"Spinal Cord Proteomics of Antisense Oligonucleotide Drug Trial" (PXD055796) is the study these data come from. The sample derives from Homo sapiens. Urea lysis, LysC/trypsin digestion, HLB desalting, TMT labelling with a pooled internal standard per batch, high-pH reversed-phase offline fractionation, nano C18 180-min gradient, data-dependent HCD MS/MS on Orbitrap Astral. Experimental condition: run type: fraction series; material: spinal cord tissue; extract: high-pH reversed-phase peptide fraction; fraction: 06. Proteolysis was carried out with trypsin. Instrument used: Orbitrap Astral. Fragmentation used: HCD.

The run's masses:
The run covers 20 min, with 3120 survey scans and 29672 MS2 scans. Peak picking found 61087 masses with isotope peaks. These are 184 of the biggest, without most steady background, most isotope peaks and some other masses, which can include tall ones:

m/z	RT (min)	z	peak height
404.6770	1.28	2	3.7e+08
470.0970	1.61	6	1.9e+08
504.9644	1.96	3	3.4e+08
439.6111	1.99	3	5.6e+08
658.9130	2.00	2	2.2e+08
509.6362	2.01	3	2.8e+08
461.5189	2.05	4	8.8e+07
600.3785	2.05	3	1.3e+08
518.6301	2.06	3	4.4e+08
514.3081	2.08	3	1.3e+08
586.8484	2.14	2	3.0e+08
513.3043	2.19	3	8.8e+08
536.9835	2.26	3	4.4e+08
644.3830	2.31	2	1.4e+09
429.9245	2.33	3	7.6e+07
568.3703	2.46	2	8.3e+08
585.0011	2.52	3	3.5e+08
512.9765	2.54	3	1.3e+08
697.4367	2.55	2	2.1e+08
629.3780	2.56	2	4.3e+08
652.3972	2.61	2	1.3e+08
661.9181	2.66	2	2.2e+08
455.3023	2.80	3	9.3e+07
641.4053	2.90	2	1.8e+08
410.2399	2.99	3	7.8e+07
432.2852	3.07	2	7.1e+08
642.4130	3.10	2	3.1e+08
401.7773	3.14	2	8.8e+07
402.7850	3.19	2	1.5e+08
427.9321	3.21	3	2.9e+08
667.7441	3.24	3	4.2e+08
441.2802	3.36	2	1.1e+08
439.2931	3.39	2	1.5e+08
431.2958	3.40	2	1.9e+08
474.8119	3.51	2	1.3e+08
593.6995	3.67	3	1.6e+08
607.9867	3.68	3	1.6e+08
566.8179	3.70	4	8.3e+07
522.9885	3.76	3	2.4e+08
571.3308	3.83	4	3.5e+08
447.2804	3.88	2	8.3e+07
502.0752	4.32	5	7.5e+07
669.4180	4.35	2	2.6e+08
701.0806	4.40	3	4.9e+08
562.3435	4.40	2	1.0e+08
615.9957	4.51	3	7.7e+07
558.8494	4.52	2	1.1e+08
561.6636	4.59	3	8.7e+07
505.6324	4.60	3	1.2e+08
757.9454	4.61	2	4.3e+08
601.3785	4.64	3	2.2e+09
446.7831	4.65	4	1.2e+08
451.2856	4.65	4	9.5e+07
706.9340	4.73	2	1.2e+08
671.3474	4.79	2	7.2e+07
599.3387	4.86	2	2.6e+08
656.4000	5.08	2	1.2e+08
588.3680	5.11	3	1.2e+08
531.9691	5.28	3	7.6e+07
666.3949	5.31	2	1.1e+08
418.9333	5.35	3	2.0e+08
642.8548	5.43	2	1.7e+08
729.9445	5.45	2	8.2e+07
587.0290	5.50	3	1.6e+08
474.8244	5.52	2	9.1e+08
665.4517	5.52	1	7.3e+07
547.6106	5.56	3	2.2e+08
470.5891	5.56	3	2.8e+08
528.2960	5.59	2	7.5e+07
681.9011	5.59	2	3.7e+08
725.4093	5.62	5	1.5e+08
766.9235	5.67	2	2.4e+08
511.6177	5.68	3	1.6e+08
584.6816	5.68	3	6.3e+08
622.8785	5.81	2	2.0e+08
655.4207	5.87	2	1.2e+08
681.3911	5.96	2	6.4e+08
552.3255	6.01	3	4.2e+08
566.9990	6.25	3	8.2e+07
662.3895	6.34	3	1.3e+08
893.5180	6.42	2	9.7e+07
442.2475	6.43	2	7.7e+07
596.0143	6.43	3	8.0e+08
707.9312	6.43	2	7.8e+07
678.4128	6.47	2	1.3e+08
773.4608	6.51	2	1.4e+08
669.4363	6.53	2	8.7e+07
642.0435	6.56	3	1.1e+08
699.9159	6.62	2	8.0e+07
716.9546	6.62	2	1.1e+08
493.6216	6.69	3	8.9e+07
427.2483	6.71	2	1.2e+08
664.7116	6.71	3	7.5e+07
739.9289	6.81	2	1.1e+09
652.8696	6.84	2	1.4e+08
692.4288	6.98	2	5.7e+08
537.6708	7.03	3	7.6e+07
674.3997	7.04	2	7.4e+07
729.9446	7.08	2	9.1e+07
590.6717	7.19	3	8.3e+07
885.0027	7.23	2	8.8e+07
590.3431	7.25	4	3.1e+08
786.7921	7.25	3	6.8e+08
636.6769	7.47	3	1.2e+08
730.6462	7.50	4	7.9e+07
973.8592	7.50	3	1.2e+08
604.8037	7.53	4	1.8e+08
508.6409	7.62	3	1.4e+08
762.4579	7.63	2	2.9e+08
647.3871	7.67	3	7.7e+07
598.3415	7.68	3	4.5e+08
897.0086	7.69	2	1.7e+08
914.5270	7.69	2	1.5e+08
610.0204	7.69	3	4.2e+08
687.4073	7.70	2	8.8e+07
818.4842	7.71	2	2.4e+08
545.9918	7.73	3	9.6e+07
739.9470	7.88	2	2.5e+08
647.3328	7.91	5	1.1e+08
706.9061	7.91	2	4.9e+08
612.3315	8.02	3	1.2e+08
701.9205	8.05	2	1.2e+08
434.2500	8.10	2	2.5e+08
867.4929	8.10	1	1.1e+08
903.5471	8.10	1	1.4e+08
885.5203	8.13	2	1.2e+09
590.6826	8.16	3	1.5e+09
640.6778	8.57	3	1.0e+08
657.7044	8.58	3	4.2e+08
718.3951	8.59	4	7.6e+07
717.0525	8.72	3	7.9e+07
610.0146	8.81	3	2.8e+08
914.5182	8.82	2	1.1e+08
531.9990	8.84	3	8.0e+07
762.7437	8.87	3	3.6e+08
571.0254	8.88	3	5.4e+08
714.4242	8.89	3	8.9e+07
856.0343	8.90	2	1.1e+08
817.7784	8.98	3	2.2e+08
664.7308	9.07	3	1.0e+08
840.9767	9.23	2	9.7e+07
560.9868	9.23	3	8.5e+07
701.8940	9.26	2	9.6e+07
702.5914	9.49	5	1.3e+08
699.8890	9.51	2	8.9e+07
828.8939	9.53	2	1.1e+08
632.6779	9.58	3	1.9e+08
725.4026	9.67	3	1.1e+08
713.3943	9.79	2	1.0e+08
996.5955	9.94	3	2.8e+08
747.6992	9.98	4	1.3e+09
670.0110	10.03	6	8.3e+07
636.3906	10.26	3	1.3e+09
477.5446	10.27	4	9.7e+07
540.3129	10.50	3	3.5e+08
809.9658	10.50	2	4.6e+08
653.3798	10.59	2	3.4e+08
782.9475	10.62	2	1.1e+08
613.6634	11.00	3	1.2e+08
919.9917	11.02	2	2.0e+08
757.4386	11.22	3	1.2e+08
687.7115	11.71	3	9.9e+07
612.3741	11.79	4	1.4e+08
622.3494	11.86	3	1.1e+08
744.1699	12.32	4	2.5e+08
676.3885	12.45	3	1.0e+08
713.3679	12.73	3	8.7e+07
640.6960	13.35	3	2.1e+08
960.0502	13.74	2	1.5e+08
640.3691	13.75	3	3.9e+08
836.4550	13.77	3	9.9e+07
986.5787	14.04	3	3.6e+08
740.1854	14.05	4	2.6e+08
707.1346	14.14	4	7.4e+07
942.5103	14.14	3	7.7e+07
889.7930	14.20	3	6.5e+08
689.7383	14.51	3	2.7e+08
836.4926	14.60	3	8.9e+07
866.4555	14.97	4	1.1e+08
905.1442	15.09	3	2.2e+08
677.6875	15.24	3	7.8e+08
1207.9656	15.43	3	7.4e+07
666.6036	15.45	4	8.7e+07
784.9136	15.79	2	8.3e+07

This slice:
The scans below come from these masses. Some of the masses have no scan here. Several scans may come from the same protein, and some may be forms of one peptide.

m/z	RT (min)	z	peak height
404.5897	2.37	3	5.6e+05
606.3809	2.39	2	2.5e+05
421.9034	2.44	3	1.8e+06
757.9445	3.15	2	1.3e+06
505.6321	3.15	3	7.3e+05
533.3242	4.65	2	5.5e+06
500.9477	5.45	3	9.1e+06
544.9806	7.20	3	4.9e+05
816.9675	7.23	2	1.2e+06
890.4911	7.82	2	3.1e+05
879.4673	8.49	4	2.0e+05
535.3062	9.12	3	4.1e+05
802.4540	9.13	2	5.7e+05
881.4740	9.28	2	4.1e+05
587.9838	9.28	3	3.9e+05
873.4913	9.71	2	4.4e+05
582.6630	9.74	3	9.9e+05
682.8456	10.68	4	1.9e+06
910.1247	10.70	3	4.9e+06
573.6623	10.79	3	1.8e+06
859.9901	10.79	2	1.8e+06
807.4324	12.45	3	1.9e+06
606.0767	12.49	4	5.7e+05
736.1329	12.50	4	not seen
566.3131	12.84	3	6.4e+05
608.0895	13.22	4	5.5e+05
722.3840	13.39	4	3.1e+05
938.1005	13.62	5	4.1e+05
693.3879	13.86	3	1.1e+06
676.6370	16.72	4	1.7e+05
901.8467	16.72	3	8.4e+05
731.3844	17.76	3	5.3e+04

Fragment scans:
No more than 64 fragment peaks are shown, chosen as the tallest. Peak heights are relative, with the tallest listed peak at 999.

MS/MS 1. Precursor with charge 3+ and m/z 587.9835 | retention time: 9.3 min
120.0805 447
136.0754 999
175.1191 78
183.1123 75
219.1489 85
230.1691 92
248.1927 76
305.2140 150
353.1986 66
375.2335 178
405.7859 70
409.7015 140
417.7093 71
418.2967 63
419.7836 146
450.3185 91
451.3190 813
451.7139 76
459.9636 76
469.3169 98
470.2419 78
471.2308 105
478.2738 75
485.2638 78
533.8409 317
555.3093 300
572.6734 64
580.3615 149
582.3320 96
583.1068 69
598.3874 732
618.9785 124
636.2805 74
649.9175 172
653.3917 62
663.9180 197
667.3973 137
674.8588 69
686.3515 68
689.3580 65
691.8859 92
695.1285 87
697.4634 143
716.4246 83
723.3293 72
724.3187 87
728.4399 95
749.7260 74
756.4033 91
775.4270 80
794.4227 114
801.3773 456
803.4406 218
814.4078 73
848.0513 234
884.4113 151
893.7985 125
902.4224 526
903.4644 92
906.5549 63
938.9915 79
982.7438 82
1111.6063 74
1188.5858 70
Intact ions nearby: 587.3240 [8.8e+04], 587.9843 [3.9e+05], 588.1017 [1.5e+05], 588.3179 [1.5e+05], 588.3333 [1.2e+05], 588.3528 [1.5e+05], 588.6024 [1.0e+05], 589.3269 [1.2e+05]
Fragment matches: 451.3190 -> y1 +K(+304.21) | 598.3874 -> y2 +F | 555.3093 -> b2 +(+304.21)-YS | 686.3515 -> b3 +M | 801.3773 -> b4 +D | 902.4224 -> b5 +T | 884.4113 -> b5-H2O | 120.0805 -> immonium F | 136.0754 -> immonium Y | 305.2140 -> cleaved tag
Candidates: {"(+304.21)-YSMDTYVFK(+304.21)": 0.99}
From: Ubiquitin-conjugating enzyme E2 variant 3 (UEVLD, Q8IX04)

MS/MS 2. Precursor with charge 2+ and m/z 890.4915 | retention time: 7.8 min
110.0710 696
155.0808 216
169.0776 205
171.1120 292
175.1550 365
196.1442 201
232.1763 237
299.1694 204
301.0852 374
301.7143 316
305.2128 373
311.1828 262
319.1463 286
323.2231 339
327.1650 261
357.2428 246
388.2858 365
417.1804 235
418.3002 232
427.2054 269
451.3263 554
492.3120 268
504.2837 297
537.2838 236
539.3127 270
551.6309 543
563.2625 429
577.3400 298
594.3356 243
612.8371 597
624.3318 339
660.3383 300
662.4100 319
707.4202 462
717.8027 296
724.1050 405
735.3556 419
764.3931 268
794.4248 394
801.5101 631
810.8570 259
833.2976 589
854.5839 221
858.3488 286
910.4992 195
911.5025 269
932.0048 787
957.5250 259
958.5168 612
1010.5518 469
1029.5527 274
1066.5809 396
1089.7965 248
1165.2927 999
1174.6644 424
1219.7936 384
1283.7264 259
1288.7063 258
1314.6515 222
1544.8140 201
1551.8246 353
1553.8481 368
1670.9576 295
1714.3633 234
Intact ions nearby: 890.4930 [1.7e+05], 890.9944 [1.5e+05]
Fragment matches: 451.3263 -> y1 +K(+304.21) | 910.4992 -> y5 | 537.2838 -> y6²⁺ +Y | 594.3356 -> b3 +(+304.21)-TTS | 707.4202 -> b4 +L | 957.5250 -> b6 +YS | 1010.5518 -> b7-H2O | 305.2128 -> cleaved tag
Candidates: {"(+304.21)-TTSLYSAWDK(+304.21)": 0.65, "none of these": 0.35}
From: Methanethiol oxidase (SELENBP1, Q13228), if the peptide is right

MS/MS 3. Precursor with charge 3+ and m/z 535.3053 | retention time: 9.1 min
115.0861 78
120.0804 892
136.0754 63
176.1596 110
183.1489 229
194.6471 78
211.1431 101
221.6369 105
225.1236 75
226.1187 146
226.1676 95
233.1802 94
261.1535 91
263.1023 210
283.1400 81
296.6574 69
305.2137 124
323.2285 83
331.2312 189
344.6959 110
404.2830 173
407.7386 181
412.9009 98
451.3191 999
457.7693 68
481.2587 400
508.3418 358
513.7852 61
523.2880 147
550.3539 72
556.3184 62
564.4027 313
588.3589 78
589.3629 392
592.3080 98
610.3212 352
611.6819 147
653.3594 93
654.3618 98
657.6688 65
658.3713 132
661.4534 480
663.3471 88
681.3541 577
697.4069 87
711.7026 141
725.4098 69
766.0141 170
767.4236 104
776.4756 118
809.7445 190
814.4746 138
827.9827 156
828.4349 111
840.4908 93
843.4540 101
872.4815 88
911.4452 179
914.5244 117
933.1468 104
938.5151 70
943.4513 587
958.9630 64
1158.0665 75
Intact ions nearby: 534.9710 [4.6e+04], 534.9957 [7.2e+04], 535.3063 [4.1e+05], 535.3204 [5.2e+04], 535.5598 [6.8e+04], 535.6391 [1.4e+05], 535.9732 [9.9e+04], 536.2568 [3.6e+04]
Fragment matches: 451.3191 -> y1 +K(+304.21) | 226.1676 -> y1²⁺ | 564.4027 -> y2 +L | 661.4534 -> y3 +P | 331.2312 -> y3²⁺ | 776.4756 -> y4 +D | 523.2880 -> b2 +(+304.21)-SM | 610.3212 -> b3 +S | 681.3541 -> b4 +A | 828.4349 -> b5 +F | 943.4513 -> b6 +D | 592.3080 -> b3-H2O | 663.3471 -> b4-H2O | 653.3594 -> a4 | 183.1489 -> int. PL-CO | 211.1431 -> int. PL | 263.1023 -> int. FD | 120.0804 -> immonium F | 305.2137 -> cleaved tag
Candidates: {"(+304.21)-SMSAFDPLK(+304.21)": 0.99}
From: Protein TFG (TFG, Q92734)

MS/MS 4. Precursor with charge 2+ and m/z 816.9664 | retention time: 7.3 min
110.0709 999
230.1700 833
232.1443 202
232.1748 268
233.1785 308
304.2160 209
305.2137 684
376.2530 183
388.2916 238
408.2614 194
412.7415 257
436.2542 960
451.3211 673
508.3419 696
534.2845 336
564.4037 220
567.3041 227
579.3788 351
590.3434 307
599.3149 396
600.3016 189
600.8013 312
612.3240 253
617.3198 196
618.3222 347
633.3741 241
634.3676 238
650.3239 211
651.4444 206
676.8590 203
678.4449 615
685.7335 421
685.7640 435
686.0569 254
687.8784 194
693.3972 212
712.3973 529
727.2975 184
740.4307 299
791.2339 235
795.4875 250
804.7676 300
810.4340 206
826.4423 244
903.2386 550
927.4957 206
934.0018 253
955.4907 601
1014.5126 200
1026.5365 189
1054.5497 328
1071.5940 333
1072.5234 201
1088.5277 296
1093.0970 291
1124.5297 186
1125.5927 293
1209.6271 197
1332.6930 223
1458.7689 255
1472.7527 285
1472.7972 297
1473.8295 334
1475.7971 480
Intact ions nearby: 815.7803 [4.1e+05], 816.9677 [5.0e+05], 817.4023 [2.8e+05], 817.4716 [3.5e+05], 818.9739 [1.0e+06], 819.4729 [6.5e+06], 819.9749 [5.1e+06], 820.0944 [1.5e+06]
Fragment matches: 451.3211 -> y1 +K(+304.21) | 508.3419 -> y2 +G | 579.3788 -> y3 +A | 678.4449 -> y4 +V | 436.2542 -> b1 +(+304.21)-M | 599.3149 -> b2 +Y | 712.3973 -> b3 +L | 826.4423 -> b4 +N | 955.4907 -> b5 +E | 1054.5497 -> b6 +V | 1125.5927 -> b7 +A | 590.3434 -> y8-H2O²⁺ | 408.2614 -> a1 | 927.4957 -> a5 | 305.2137 -> cleaved tag
Candidates: {"(+304.21)-MYLNEVAGK(+304.21)": 0.99}
From: Argininosuccinate synthase (ASS1, P00966)

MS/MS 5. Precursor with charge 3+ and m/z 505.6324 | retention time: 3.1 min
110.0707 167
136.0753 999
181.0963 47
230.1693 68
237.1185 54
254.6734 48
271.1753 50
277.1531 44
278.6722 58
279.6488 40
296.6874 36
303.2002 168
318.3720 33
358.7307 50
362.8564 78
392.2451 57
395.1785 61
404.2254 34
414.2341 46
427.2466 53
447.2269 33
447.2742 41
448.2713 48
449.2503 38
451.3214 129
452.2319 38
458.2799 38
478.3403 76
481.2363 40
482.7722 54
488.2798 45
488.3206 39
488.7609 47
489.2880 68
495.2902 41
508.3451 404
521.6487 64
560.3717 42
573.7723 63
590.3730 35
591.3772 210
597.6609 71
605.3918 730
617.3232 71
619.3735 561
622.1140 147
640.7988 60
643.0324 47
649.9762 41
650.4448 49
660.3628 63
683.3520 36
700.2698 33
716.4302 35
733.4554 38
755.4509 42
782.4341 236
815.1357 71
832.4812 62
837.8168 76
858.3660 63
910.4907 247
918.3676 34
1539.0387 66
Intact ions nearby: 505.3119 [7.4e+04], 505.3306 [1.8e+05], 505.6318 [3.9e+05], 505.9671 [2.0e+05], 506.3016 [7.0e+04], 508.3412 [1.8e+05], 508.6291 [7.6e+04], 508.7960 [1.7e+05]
Fragment matches: 451.3214 -> y1 +K(+304.21) | 508.3451 -> y2 +G | 254.6734 -> y2²⁺ | 605.3918 -> y3 +P | 303.2002 -> y3²⁺ | 733.4554 -> y4 +Q | 392.2451 -> b1 +(+304.21)-S | 619.3735 -> b3 +NL | 782.4341 -> b4 +Y | 910.4907 -> b5 +Q | 716.4302 -> y4-NH3 | 488.2798 -> b2-H2O | 591.3772 -> a3 | 277.1531 -> int. LY | 136.0753 -> immonium Y
Candidates: {"(+304.21)-SNLYQPGK(+304.21)": 0.99}
From: Contactin-associated protein-like 4 (CNTNAP4, Q9C0A0)

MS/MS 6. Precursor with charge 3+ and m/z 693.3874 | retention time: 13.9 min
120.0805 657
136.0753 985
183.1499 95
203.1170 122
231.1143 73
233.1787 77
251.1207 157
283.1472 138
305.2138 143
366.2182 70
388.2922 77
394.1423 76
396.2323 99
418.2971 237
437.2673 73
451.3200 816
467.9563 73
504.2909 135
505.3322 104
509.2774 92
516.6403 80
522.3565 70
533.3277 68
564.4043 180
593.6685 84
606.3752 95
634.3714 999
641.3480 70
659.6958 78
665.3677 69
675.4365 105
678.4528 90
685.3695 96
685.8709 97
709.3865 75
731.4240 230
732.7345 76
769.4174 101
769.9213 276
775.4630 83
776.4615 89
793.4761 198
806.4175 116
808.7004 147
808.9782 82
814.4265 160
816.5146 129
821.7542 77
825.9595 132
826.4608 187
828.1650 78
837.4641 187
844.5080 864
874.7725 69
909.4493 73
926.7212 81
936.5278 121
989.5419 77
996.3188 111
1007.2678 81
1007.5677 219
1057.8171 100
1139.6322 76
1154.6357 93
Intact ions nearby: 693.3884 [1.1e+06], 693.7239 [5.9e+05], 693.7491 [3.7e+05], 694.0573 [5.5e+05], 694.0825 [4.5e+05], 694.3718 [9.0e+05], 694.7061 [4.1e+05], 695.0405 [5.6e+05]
Fragment matches: 451.3200 -> y1 +K(+304.21) | 564.4043 -> y2 +L | 678.4528 -> y3 +N | 793.4761 -> y4 +D | 418.2971 -> b1 +(+304.21)-I | 505.3322 -> b2 +S | 634.3714 -> b3 +E | 731.4240 -> b4 +P | 844.5080 -> b5 +L | 1007.5677 -> b6 +Y | 1154.6357 -> b7 +F | 775.4630 -> y4-H2O | 665.3677 -> y8-H2O²⁺ | 606.3752 -> a3 | 816.5146 -> a5 | 394.1423 -> int. FMD | 120.0805 -> immonium F | 136.0753 -> immonium Y | 305.2138 -> cleaved tag
Candidates: {"(+304.21)-ISEPLYFMDNLK(+304.21)": 0.99}
From: Long-chain fatty acid transport protein 6 (SLC27A6, Q9Y2P4)

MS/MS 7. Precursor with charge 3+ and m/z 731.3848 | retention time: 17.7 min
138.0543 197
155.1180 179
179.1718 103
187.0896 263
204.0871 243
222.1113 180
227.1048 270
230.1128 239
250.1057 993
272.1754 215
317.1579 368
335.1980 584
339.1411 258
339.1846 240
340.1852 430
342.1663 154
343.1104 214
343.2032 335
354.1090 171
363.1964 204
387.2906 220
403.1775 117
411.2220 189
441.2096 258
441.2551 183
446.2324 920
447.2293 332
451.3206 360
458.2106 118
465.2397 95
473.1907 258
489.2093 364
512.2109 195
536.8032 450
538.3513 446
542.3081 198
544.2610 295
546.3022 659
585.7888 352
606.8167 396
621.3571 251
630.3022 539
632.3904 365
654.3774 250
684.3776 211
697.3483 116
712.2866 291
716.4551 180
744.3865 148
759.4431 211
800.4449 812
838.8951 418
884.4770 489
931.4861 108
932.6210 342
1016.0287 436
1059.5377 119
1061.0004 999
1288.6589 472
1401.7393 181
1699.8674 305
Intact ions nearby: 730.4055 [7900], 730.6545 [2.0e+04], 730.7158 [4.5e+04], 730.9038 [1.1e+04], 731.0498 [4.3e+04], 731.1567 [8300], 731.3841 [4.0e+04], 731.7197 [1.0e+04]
Fragment matches: no ion series assigned
Candidates: not identified

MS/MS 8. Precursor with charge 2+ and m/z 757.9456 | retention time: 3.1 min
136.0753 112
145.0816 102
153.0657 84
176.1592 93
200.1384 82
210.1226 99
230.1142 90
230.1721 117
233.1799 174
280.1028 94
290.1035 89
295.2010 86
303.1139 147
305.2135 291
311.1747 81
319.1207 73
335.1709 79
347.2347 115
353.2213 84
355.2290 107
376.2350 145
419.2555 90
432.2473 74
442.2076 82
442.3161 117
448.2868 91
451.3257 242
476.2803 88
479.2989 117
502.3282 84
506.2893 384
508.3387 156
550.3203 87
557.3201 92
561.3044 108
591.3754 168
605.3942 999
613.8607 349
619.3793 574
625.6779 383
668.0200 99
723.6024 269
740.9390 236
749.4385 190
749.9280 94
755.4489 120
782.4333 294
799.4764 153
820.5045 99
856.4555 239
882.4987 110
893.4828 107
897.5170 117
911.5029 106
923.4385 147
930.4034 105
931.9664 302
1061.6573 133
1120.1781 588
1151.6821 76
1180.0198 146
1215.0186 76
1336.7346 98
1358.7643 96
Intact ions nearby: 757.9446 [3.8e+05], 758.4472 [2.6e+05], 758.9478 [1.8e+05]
The same neutral mass as scan 5, at another charge and at about the same time. The peaks in common include that scan's b3, b4, y1, y2 and y3.
Fragment matches: 451.3257 -> y1 +K(+304.21) | 508.3387 -> y2 +G | 605.3942 -> y3 +P | 506.2893 -> b2 +(+304.21)-SN | 619.3793 -> b3 +L | 782.4333 -> b4 +Y | 893.4828 -> b5-NH3 | 591.3754 -> a3 | 749.4385 -> parent-NH3²⁺ | 136.0753 -> immonium Y | 305.2135 -> cleaved tag
Candidates: {"(+304.21)-SNLYQPGK(+304.21)": 0.95}
From: Contactin-associated protein-like 4 (CNTNAP4, Q9C0A0)

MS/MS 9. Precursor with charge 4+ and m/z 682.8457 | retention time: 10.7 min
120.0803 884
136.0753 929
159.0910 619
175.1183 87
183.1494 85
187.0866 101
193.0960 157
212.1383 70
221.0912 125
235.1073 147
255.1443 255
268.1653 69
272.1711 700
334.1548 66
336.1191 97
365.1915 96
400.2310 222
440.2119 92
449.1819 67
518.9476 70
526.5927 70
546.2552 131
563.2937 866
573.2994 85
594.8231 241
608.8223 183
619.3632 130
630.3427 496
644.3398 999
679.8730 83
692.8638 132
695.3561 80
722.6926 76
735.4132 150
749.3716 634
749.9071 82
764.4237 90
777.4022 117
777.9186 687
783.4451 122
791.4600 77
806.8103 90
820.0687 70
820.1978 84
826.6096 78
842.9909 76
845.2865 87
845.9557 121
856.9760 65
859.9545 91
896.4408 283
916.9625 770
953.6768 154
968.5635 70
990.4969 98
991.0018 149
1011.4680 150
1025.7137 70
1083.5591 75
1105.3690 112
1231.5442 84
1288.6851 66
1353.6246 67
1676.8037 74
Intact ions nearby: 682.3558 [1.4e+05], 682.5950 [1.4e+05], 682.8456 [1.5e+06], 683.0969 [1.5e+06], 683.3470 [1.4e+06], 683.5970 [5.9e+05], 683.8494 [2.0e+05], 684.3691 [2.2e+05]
Fragment matches: 175.1183 -> y1 +R | 272.1711 -> y2 +P | 400.2310 -> y3 +Q | 563.2937 -> y4 +Y | 749.3716 -> y5 +W | 896.4408 -> y6 +F | 1011.4680 -> y7 +D | 1231.5442 -> y9 +GY | 573.2994 -> b8²⁺ | 608.8223 -> b9²⁺ +A | 644.3398 -> b10²⁺ +A | 692.8638 -> b11²⁺ +P | 777.9186 -> b13²⁺ +LG | 916.9625 -> b15²⁺ +YD | 990.4969 -> b16²⁺ +F | 255.1443 -> y2-NH3 | 440.2119 -> y6-NH3²⁺ | 193.0960 -> int. GY-CO | 221.0912 -> int. GY | 268.1653 -> int. PLG | 334.1548 -> int. FW | 336.1191 -> int. GYD | 449.1819 -> int. DFW | 546.2552 -> int. PLGYD | 120.0803 -> immonium F | 136.0753 -> immonium Y | 159.0910 -> immonium W | 991.0018 -> b16²⁺ M+1
Candidates: {"(+304.21)-GTWERPGGAAPLGYDFWYQPR": 0.99}
From: Methanethiol oxidase (SELENBP1, Q13228)

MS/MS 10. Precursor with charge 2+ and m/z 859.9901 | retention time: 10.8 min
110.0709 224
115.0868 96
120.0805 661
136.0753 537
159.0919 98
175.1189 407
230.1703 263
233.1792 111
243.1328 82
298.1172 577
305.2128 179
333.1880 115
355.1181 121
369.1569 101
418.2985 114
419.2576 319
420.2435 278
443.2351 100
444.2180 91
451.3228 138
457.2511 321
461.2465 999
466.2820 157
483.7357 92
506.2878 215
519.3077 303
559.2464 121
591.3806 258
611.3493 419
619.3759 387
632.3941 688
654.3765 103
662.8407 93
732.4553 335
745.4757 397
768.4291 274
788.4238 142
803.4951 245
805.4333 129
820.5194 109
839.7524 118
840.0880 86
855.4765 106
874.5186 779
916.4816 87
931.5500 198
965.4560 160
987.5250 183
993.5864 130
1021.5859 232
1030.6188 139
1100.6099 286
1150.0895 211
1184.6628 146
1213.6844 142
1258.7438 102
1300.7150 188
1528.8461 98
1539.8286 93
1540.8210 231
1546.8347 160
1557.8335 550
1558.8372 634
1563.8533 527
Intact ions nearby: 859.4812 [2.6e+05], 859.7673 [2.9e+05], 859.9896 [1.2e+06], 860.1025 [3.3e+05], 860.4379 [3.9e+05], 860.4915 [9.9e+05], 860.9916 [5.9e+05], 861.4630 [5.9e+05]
Fragment matches: 175.1189 -> y1 +R | 333.1880 -> y3 +SA | 461.2465 -> y4 +Q | 788.4238 -> y7 +VLD | 916.4816 -> y8 +Q | 987.5250 -> y9 +A | 1100.6099 -> y10 +L | 1213.6844 -> y11 +I | 1300.7150 -> y12 +S | 419.2576 -> b1 +(+304.21)-N | 506.2878 -> b2 +S | 619.3759 -> b3 +I | 732.4553 -> b4 +L | 803.4951 -> b5 +A | 931.5500 -> b6 +Q | 1030.6188 -> b7 +V | 1258.7438 -> b9 +LD | 443.2351 -> y4-H2O | 444.2180 -> y4-NH3 | 559.2464 -> y5-NH3 | 591.3806 -> a3 | 305.2128 -> cleaved tag
Candidates: {"(+304.21)-NSILAQVLDQSAR": 0.99}
From: Programmed cell death protein 5 (PDCD5, O14737)

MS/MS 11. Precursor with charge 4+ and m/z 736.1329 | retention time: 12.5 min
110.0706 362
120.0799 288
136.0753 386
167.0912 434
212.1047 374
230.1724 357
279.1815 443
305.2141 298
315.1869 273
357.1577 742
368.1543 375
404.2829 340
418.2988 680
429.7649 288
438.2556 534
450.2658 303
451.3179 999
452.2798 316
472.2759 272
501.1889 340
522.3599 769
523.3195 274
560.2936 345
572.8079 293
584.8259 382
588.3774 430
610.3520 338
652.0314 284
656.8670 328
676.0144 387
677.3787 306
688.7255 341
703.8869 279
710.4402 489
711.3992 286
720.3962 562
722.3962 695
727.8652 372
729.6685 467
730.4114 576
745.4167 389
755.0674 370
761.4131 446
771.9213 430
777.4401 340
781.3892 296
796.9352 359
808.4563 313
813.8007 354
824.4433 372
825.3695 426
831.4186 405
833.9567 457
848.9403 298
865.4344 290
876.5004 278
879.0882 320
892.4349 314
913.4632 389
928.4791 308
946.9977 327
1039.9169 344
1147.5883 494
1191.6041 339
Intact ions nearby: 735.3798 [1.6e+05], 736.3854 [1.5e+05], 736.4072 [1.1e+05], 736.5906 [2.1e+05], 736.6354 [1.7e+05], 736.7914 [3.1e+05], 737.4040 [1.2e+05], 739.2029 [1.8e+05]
Fragment matches: 451.3179 -> y1 +K(+304.21) | 522.3599 -> y2 +A | 710.4402 -> y4 +TS | 452.2798 -> b1 +(+304.21)-F | 523.3195 -> b2 +A | 610.3520 -> b3 +S | 1147.5883 -> b7 | 703.8869 -> y12-H2O²⁺ | 824.4433 -> y15-H2O²⁺ | 120.0799 -> immonium F | 136.0753 -> immonium Y | 305.2141 -> cleaved tag
Candidates: {"(+304.21)-FASYC(+57.02)LTEPGSGSDAASLLTSAK(+304.21)": 0.90}
From: Isobutyryl-CoA dehydrogenase, mitochondrial (ACAD8, Q9UKU7)

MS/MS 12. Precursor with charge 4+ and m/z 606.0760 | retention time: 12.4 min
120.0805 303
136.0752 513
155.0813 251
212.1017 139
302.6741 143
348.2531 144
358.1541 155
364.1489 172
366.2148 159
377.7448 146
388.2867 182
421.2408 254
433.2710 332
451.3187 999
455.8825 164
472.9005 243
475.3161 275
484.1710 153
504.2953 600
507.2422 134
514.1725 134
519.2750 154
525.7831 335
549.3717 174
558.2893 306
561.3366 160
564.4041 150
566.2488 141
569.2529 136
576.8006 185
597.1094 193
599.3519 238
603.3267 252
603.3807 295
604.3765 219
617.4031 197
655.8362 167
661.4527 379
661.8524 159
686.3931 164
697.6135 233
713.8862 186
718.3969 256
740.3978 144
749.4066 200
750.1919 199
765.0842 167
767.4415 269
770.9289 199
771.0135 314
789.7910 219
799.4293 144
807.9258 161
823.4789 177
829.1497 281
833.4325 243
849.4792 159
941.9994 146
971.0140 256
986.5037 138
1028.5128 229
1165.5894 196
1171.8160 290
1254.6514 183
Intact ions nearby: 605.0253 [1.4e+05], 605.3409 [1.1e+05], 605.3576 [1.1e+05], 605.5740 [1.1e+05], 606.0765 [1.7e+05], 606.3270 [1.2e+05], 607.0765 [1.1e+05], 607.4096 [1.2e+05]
Fragment matches: 451.3187 -> y1 +K(+304.21) | 564.4041 -> y2 +L | 661.4527 -> y3 +P | 433.2710 -> b1 +(+304.21)-Q | 749.4066 -> b4 +STQ | 120.0805 -> immonium F
Candidates: {"(+304.21)-QSTQVMAASMSAFDPLK(+304.21) at M+1": 0.80, "none of these": 0.20}
From: Protein TFG (TFG, Q92734), if the peptide is right

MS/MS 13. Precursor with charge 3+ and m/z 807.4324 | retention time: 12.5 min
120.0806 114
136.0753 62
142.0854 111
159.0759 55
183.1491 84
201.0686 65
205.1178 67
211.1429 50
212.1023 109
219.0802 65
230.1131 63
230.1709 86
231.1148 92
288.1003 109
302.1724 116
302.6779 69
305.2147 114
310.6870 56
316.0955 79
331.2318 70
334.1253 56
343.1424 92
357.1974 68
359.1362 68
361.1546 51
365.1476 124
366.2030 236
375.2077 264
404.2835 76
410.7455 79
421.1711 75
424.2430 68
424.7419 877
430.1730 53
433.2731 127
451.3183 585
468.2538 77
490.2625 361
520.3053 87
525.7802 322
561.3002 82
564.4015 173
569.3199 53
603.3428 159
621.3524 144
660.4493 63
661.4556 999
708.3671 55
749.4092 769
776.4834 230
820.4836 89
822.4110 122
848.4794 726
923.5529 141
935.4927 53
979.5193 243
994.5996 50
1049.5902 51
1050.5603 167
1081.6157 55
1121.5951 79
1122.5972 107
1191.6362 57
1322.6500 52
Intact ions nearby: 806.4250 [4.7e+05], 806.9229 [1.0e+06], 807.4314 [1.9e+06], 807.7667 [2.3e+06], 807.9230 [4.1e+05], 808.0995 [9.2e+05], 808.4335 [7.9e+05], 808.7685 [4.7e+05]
Against scan 3, this peptide measures about 816.38 Da heavier. Recurring here: that scan's y1, y2, y3, y3²⁺ and y4.
Fragment matches: 451.3183 -> y1 +K(+304.21) | 564.4015 -> y2 +L | 661.4556 -> y3 +P | 331.2318 -> y3²⁺ | 776.4834 -> y4 +D | 923.5529 -> y5 +F | 1081.6157 -> y7 +SA | 433.2731 -> b1 +(+304.21)-Q | 520.3053 -> b2 +S | 621.3524 -> b3 +T | 749.4092 -> b4 +Q | 848.4794 -> b5 +V | 979.5193 -> b6 +M | 1050.5603 -> b7 +A | 1121.5951 -> b8 +A | 603.3428 -> b3-H2O | 1322.6500 -> b10-NH3 | 820.4836 -> a5 | 159.0759 -> int. AS | 183.1491 -> int. PL-CO | 201.0686 -> int. SM-H2O | 211.1429 -> int. PL | 212.1023 -> int. TQ-H2O | 219.0802 -> int. SM | 230.1131 -> int. TQ | 231.1148 -> int. VM | 361.1546 -> int. MAAS | 421.1711 -> int. SAFD | 120.0806 -> immonium F | 305.2147 -> cleaved tag | 1122.5972 -> b8 M+1
Candidates: {"(+304.21)-QSTQVMAASMSAFDPLK(+304.21)": 0.99}
From: Protein TFG (TFG, Q92734)

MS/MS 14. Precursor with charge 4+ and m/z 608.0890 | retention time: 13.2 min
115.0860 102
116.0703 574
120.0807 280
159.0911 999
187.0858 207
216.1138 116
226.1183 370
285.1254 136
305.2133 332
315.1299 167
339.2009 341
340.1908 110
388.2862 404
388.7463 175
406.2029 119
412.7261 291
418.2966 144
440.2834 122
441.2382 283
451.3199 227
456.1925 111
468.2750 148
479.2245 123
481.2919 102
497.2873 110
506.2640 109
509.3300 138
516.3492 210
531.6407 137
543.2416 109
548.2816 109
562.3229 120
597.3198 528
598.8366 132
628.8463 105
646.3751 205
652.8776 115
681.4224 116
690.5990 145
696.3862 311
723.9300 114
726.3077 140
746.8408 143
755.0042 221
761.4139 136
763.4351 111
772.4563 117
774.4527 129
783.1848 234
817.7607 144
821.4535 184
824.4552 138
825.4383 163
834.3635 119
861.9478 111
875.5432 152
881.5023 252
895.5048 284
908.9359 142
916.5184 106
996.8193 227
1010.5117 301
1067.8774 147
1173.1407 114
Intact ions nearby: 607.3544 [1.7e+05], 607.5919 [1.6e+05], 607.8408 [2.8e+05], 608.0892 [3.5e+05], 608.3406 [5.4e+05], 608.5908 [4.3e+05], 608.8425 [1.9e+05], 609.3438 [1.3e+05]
Fragment matches: 116.0703 -> y1 +P | 468.2750 -> b1 +(+304.21)-Y | 597.3198 -> b2 +E | 696.3862 -> b3 +V | 824.4552 -> b4 +Q | 1010.5117 -> b6 +GE | 895.5048 -> b10²⁺ | 440.2834 -> a1 | 315.1299 -> int. QGE | 339.2009 -> int. PQL | 681.4224 -> int. FTK(+304.21) | 120.0807 -> immonium F | 159.0911 -> immonium W | 305.2133 -> cleaved tag
Candidates: {"(+304.21)-YEVQGEVFTK(+304.21)PQLWP": 0.99}
From: C-reactive protein (CRP, P02741)

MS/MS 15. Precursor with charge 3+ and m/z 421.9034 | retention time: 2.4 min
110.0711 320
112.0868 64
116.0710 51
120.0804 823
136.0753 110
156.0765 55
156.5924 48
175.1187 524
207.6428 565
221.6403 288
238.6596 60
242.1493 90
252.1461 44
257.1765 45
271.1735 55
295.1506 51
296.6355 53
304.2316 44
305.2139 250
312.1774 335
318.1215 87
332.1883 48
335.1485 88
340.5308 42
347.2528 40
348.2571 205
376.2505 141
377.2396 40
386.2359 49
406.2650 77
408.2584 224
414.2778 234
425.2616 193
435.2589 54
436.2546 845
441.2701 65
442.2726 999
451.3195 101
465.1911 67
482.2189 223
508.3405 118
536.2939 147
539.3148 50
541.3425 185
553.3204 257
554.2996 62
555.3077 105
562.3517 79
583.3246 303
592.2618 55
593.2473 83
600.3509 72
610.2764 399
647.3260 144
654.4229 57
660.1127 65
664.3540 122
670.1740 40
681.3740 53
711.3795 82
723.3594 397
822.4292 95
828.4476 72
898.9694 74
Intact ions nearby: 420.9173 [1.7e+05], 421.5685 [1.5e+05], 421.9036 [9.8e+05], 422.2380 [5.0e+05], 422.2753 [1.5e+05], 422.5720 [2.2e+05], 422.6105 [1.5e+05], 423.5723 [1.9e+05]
Fragment matches: 175.1187 -> y1 +R | 335.1485 -> y2 +C(+57.02) | 482.2189 -> y3 +F | 610.2764 -> y4 +Q | 723.3594 -> y5 +L | 822.4292 -> y6 +V | 442.2726 -> b1 +(+304.21)-H | 221.6403 -> b1²⁺ | 541.3425 -> b2 +V | 271.1735 -> b2²⁺ | 654.4229 -> b3 +L | 318.1215 -> y2-NH3 | 465.1911 -> y3-NH3 | 592.2618 -> y4-H2O | 593.2473 -> y4-NH3 | 536.2939 -> b6-H2O²⁺ | 414.2778 -> a1 | 242.1493 -> int. LQ | 110.0711 -> immonium H | 112.0868 -> immonium R-NH3 | 120.0804 -> immonium F | 305.2139 -> cleaved tag
Candidates: {"(+304.21)-HVLQFC(+57.02)R": 0.98}
From: Apical junction component 1 homolog (AJM1, C9J069)

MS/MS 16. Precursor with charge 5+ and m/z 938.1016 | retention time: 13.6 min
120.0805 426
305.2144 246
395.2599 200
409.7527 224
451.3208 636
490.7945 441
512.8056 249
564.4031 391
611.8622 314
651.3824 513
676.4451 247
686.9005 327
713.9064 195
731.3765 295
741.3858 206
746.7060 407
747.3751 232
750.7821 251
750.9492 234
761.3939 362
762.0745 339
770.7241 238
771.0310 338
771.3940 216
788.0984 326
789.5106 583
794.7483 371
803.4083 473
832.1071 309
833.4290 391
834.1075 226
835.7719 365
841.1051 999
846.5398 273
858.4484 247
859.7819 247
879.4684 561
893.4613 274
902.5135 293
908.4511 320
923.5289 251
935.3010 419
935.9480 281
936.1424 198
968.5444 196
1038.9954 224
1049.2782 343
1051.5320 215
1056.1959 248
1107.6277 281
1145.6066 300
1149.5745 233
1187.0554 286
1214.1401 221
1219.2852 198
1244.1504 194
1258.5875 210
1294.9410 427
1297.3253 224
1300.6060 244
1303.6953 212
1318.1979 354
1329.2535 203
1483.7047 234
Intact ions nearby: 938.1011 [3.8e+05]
Fragment matches: 451.3208 -> y1 +K(+304.21) | 564.4031 -> y2 +L | 789.5106 -> y4 +PQ | 395.2599 -> y4²⁺ | 846.5398 -> y5 +G | 611.8622 -> b9²⁺ | 746.7060 -> b18³⁺ | 803.4083 -> b20³⁺ +AV | 841.1051 -> b21³⁺ +L | 761.3939 -> y12-H2O²⁺ | 120.0805 -> immonium F | 305.2144 -> cleaved tag
Candidates: {"(+304.21)-VAVNGVQLHYQQTGEGDHAVLLLPGMLGSGETDFGPQLK(+304.21) at M+2": 0.45, "none of these": 0.55}
From: Serine hydrolase BPHL (BPHL, Q86WA6), if the peptide is right

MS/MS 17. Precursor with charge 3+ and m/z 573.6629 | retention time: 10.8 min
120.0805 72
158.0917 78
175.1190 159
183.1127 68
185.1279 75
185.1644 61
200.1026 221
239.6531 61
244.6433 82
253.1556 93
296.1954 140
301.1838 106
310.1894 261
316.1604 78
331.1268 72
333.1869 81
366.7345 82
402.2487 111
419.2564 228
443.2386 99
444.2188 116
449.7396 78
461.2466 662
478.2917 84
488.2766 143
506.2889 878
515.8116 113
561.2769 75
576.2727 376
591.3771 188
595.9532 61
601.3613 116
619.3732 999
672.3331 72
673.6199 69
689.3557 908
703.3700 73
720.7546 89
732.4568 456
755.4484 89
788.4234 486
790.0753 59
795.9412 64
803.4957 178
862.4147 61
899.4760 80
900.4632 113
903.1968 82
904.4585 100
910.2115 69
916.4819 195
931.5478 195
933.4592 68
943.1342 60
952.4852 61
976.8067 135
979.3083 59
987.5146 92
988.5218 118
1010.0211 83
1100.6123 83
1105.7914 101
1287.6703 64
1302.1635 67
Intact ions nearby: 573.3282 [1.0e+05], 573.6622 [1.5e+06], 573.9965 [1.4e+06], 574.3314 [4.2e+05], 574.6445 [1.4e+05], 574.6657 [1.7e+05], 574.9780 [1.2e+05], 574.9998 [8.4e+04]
Same neutral mass as scan 10, in a different charge state and at about the same time. Recurring here: that scan's b6, y1, y3, y4, y7, y8, y9 and y10.
Fragment matches: 175.1190 -> y1 +R | 333.1869 -> y3 +SA | 461.2466 -> y4 +Q | 576.2727 -> y5 +D | 689.3557 -> y6 +L | 788.4234 -> y7 +V | 916.4819 -> y8 +Q | 987.5146 -> y9 +A | 1100.6123 -> y10 +L | 419.2564 -> b1 +(+304.21)-N | 506.2889 -> b2 +S | 619.3732 -> b3 +I | 732.4568 -> b4 +L | 803.4957 -> b5 +A | 931.5478 -> b6 +Q | 158.0917 -> y1-NH3 | 316.1604 -> y3-NH3 | 443.2386 -> y4-H2O | 444.2188 -> y4-NH3 | 672.3331 -> y6-NH3 | 449.7396 -> y8-H2O²⁺ | 488.2766 -> b2-H2O | 601.3613 -> b3-H2O | 478.2917 -> a2 | 591.3771 -> a3 | 185.1279 -> int. LA | 200.1026 -> int. AQ | 331.1268 -> int. DQS
Candidates: {"(+304.21)-NSILAQVLDQSAR": 0.99}
From: Programmed cell death protein 5 (PDCD5, O14737)

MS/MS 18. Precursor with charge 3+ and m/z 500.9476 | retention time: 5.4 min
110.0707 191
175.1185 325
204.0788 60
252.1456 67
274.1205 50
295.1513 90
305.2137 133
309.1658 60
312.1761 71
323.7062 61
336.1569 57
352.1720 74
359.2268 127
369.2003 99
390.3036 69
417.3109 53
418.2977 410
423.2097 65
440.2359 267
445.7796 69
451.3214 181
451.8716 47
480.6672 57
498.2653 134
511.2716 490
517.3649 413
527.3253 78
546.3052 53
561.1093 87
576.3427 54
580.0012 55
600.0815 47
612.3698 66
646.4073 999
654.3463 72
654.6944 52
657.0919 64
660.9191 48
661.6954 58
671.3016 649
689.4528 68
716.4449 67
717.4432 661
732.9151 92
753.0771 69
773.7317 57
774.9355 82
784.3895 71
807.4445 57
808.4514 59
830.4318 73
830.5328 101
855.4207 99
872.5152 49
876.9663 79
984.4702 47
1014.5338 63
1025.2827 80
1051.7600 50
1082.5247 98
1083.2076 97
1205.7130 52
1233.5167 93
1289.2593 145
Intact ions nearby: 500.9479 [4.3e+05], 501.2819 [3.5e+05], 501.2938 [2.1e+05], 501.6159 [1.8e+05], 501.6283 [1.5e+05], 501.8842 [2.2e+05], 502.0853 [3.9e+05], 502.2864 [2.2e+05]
Fragment matches: 175.1185 -> y1 +R | 312.1761 -> y2 +H | 369.2003 -> y3 +G | 440.2359 -> y4 +A | 511.2716 -> y5 +A | 671.3016 -> y6 +C(+57.02) | 336.1569 -> y6²⁺ | 784.3895 -> y7 +L | 855.4207 -> y8 +A | 984.4702 -> y9 +E | 418.2977 -> b1 +(+304.21)-L | 517.3649 -> b2 +V | 646.4073 -> b3 +E | 717.4432 -> b4 +A | 830.5328 -> b5 +L | 295.1513 -> y2-NH3 | 352.1720 -> y3-NH3 | 423.2097 -> y4-NH3 | 390.3036 -> a1 | 689.4528 -> a4 | 274.1205 -> int. LC(+57.02) | 110.0707 -> immonium H | 305.2137 -> cleaved tag
Candidates: {"(+304.21)-LVEALC(+57.02)AAGHR": 0.99}
From: Thymidylate kinase (DTYMK, P23919)

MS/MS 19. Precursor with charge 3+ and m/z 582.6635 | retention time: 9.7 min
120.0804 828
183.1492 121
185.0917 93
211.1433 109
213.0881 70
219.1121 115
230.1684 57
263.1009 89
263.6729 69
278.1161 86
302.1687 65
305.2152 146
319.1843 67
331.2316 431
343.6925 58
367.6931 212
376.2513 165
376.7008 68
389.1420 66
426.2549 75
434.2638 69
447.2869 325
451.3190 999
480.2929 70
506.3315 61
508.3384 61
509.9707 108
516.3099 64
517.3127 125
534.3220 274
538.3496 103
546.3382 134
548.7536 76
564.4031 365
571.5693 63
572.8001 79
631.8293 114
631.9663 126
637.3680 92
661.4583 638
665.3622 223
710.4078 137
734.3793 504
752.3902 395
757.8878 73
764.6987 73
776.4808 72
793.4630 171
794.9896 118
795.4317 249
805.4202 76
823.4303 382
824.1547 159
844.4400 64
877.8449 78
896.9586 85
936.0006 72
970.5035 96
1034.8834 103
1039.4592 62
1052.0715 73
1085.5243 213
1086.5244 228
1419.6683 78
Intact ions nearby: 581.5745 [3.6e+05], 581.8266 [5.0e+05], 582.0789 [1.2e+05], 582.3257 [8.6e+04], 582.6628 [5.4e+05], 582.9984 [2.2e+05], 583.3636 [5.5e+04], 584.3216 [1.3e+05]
Relative to scan 3, the neutral mass is about 142.07 Da heavier. Shared peaks include that scan's y1, y2, y3, y3²⁺ and y4. Shifted by that mass: that scan's b2 to 665.3622 (b4 here), b3 to 752.3902 (b5 here), b4 to 823.4303 (b6 here), b5 to 970.5035 (b7 here), b6 to 1085.5243 (b8 here).
Fragment matches: 451.3190 -> y1 +K(+304.21) | 564.4031 -> y2 +L | 661.4583 -> y3 +P | 331.2316 -> y3²⁺ | 776.4808 -> y4 +D | 376.2513 -> b1 +(+304.21)-A | 447.2869 -> b2 +A | 534.3220 -> b3 +S | 665.3622 -> b4 +M | 752.3902 -> b5 +S | 823.4303 -> b6 +A | 970.5035 -> b7 +F | 1085.5243 -> b8 +D | 516.3099 -> b3-H2O | 734.3793 -> b5-H2O | 805.4202 -> b6-H2O | 506.3315 -> a3 | 637.3680 -> a4 | 795.4317 -> a6 | 183.1492 -> int. PL-CO | 185.0917 -> int. DP-CO | 211.1433 -> int. PL | 213.0881 -> int. DP | 219.1121 -> int. AF | 263.1009 -> int. FD | 120.0804 -> immonium F | 305.2152 -> cleaved tag | 1086.5244 -> b8 M+1
Candidates: {"(+304.21)-AASMSAFDPLK(+304.21)": 0.99}
From: Protein TFG (TFG, Q92734)

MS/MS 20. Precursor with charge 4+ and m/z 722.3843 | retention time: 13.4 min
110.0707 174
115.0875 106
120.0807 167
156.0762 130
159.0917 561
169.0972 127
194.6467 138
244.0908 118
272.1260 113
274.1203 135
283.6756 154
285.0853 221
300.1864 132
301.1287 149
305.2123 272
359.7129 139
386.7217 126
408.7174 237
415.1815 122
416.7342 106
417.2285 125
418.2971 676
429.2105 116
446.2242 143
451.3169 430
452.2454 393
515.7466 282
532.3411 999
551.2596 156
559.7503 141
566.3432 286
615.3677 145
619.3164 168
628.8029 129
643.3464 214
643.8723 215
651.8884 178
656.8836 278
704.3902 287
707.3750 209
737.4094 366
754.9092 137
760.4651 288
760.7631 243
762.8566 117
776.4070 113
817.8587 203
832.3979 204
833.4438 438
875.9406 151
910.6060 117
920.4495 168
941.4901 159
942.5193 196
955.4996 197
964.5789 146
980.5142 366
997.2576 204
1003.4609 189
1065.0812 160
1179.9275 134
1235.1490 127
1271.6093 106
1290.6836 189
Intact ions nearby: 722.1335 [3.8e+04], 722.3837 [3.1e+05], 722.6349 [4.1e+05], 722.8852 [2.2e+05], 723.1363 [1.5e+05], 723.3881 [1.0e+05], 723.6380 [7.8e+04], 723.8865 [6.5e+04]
Fragment matches: 451.3169 -> y1 +K(+304.21) | 566.3432 -> y2 +D | 283.6756 -> y2²⁺ | 737.4094 -> y4 +GN | 418.2971 -> b1 +(+304.21)-I | 532.3411 -> b2 +N | 833.4438 -> b4 +WD | 1290.6836 -> y8-NH3 | 619.3164 -> int. PAEAIH | 110.0707 -> immonium H | 159.0917 -> immonium W | 305.2123 -> cleaved tag
Candidates: {"(+304.21)-INWDQPAEAIHN(+0.98)WIRGNDK(+304.21)": 0.45, "(+304.21)-INWDQ(+0.98)PAEAIHNWIRGNDK(+304.21)": 0.05, "(+304.21)-INWDQPAEAIHNWIRGN(+0.98)DK(+304.21)": 0.05, "none of these": 0.45}
From: Cytosolic 10-formyltetrahydrofolate dehydrogenase (ALDH1L1, O75891), if the peptide is right

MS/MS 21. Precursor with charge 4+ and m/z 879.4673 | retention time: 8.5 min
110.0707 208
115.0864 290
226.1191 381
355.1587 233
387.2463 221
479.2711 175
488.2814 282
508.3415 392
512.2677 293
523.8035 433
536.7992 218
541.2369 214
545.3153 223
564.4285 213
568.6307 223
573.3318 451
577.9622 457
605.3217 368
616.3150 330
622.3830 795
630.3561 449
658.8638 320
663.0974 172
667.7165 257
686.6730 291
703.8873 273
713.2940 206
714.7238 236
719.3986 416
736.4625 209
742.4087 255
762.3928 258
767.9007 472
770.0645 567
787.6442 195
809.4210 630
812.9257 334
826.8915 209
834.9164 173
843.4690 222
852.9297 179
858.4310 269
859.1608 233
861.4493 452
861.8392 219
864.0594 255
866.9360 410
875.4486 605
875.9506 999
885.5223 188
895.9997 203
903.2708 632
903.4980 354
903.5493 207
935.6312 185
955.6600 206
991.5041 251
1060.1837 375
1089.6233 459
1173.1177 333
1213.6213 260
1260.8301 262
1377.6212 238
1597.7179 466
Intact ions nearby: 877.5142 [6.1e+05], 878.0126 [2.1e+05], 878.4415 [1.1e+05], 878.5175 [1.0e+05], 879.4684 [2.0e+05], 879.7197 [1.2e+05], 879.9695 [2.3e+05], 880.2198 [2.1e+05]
Fragment matches: 508.3415 -> y2 +GK(+304.21) | 622.3830 -> y3 +N | 1089.6233 -> y7 | 545.3153 -> y7²⁺ | 523.8035 -> b6²⁺ | 573.3318 -> b7²⁺ +V | 630.3561 -> b8²⁺ +N | 767.9007 -> b11²⁺ +M(+15.99)AG | 875.4486 -> b13²⁺ +TN | 1213.6213 -> b19²⁺ | 488.2814 -> y6-NH3²⁺ | 536.7992 -> y7-NH3²⁺ | 809.4210 -> b12-H2O²⁺ | 866.9360 -> b13-NH3²⁺ | 355.1587 -> int. PQE | 110.0707 -> immonium H | 875.9506 -> b13²⁺ M+1
Candidates: {"(+304.21)-IVQTYHVNM(+15.99)AGTNPYTTITPQEINGK(+304.21)": 0.90}
From: Alpha-actinin-1 (ACTN1, P12814)

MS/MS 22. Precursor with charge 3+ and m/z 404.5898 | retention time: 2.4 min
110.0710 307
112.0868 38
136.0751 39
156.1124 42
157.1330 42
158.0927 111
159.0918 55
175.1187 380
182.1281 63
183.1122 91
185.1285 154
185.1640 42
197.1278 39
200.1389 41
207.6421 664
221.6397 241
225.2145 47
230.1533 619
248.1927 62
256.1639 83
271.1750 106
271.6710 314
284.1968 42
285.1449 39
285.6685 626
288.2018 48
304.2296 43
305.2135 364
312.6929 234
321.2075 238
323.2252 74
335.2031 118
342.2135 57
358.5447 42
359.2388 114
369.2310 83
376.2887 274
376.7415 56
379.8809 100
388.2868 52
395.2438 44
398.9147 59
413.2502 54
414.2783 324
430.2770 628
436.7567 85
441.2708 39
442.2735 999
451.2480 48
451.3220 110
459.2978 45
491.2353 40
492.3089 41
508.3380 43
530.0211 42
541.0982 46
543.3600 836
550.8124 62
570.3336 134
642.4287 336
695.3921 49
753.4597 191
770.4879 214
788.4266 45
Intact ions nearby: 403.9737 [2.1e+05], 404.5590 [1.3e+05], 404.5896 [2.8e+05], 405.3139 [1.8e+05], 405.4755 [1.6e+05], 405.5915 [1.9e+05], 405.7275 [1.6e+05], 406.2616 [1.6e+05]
Fragment matches: 175.1187 -> y1 +R | 288.2018 -> y2 +L | 359.2388 -> y3 +A | 430.2770 -> y4 +A | 543.3600 -> y5 +L | 642.4287 -> y6 +V | 770.4879 -> y7 +Q | 442.2735 -> b1 +(+304.21)-H | 221.6397 -> b1²⁺ | 570.3336 -> b2 +Q | 285.6685 -> b2²⁺ | 335.2031 -> b3²⁺ +V | 158.0927 -> y1-NH3 | 271.1750 -> y2-NH3 | 342.2135 -> y3-NH3 | 413.2502 -> y4-NH3 | 753.4597 -> y7-NH3 | 414.2783 -> a1 | 398.9147 -> parent-NH3³⁺ | 157.1330 -> int. LA-CO | 185.1285 -> int. LA | 256.1639 -> int. LAA | 284.1968 -> int. VLA | 110.0710 -> immonium H | 112.0868 -> immonium R-NH3 | 305.2135 -> cleaved tag
Candidates: {"(+304.21)-HQVLAALR": 0.99}
From: Regulator of MON1-CCZ1 complex (RMC1, Q96DM3)

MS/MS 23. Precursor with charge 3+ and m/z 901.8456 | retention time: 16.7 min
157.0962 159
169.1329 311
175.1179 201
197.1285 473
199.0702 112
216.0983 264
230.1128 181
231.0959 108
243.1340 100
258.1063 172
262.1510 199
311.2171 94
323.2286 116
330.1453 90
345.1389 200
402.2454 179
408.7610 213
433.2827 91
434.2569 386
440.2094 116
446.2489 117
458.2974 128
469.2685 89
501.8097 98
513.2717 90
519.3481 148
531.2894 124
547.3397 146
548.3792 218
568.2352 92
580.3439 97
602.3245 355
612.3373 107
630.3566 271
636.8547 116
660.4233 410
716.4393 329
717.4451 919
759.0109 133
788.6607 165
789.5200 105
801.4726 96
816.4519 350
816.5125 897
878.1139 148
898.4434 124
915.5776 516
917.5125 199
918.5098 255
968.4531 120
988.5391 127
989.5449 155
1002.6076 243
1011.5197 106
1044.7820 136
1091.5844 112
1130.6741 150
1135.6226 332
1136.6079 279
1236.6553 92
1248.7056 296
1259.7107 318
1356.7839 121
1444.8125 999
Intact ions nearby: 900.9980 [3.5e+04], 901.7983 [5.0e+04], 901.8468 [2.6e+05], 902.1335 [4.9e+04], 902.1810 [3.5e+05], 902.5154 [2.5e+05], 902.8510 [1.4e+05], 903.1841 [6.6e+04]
Fragment matches: 175.1179 -> y1 +R | 402.2454 -> y3 +NI | 531.2894 -> y4 +E | 602.3245 -> y5 +A | 816.4519 -> y7 +TI | 917.5125 -> y8 +T | 988.5391 -> y9 +A | 1135.6226 -> y10 +F | 1248.7056 -> y11 +L | 1444.8125 -> y13 +PV | 434.2569 -> b1 +(+304.21)-E | 547.3397 -> b2 +I | 660.4233 -> b3 +I | 717.4451 -> b4 +G | 816.5125 -> b5 +V | 915.5776 -> b6 +V | 1002.6076 -> b7 +S | 1130.6741 -> b8 +Q | 1259.7107 -> b9 +E | 1356.7839 -> b10 +P | 513.2717 -> y4-H2O | 519.3481 -> a2 | 157.0962 -> int. GV | 169.1329 -> int. PV-CO | 197.1285 -> int. PV | 216.0983 -> int. SQ | 230.1128 -> int. QE-CO | 258.1063 -> int. QE | 345.1389 -> int. SQE | 989.5449 -> y9 M+1
Candidates: {"(+304.21)-EIIGVVSQEPVLFATTIAENIR": 0.99}
From: ATP-dependent translocase ABCB1 (ABCB1, P08183)

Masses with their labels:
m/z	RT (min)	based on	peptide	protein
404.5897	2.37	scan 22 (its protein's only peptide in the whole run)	(+304.21)-HQVLAALR	RMC1 (rests on one peptide)
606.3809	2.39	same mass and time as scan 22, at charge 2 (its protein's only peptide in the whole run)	(+304.21)-HQVLAALR	RMC1 (rests on one peptide)
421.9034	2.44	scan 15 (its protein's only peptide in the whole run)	(+304.21)-HVLQFC(+57.02)R	AJM1 (rests on one peptide)
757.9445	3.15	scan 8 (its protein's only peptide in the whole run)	(+304.21)-SNLYQPGK(+304.21)	CNTNAP4 (rests on one peptide)
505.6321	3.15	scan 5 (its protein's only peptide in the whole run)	(+304.21)-SNLYQPGK(+304.21)	CNTNAP4 (rests on one peptide)
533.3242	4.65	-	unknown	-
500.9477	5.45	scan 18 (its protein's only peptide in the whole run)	(+304.21)-LVEALC(+57.02)AAGHR	DTYMK (rests on one peptide)
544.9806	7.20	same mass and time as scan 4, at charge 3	(+304.21)-MYLNEVAGK(+304.21)	ASS1
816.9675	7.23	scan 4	(+304.21)-MYLNEVAGK(+304.21)	ASS1
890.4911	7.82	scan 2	(+304.21)-TTSLYSAWDK(+304.21) (uncertain)	SELENBP1, if the peptide is right
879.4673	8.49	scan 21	(+304.21)-IVQTYHVNM(+15.99)AGTNPYTTITPQEINGK(+304.21)	ACTN1
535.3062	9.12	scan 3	(+304.21)-SMSAFDPLK(+304.21)	TFG
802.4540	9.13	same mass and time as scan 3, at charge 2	(+304.21)-SMSAFDPLK(+304.21)	TFG
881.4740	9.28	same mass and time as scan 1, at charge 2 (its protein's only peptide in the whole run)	(+304.21)-YSMDTYVFK(+304.21)	UEVLD (rests on one peptide)
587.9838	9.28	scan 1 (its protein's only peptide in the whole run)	(+304.21)-YSMDTYVFK(+304.21)	UEVLD (rests on one peptide)
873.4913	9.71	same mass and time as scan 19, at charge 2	(+304.21)-AASMSAFDPLK(+304.21)	TFG
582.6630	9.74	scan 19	(+304.21)-AASMSAFDPLK(+304.21)	TFG
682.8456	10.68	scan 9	(+304.21)-GTWERPGGAAPLGYDFWYQPR	SELENBP1
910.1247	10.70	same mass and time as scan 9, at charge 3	(+304.21)-GTWERPGGAAPLGYDFWYQPR	SELENBP1
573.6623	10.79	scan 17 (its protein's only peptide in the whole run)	(+304.21)-NSILAQVLDQSAR	PDCD5 (rests on one peptide)
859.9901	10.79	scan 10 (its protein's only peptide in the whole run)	(+304.21)-NSILAQVLDQSAR	PDCD5 (rests on one peptide)
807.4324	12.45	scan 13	(+304.21)-QSTQVMAASMSAFDPLK(+304.21)	TFG
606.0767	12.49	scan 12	(+304.21)-QSTQVMAASMSAFDPLK(+304.21) at M+1 (uncertain)	TFG, if the peptide is right
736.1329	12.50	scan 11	(+304.21)-FASYC(+57.02)LTEPGSGSDAASLLTSAK(+304.21)	ACAD8
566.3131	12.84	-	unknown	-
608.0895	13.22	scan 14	(+304.21)-YEVQGEVFTK(+304.21)PQLWP	CRP
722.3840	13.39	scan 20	(+304.21)-INWDQPAEAIHN(+0.98)WIRGNDK(+304.21) (only a guess)	ALDH1L1, if the peptide is right
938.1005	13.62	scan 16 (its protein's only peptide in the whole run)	(+304.21)-VAVNGVQLHYQQTGEGDHAVLLLPGMLGSGETDFGPQLK(+304.21) at M+2 (only a guess)	BPHL, if the peptide is right (rests on one peptide)
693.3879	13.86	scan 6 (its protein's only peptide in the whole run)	(+304.21)-ISEPLYFMDNLK(+304.21)	SLC27A6 (rests on one peptide)
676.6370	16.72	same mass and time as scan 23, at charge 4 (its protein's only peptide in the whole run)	(+304.21)-EIIGVVSQEPVLFATTIAENIR	ABCB1 (rests on one peptide)
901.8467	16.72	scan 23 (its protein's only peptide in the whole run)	(+304.21)-EIIGVVSQEPVLFATTIAENIR	ABCB1 (rests on one peptide)
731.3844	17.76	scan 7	unknown	-

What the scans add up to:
- Scans 3, 13 and 19: 3 peptides of Protein TFG (TFG, Q92734). These scans cover residues 156-172 of its 400 residues. Scan 12 may belong here too.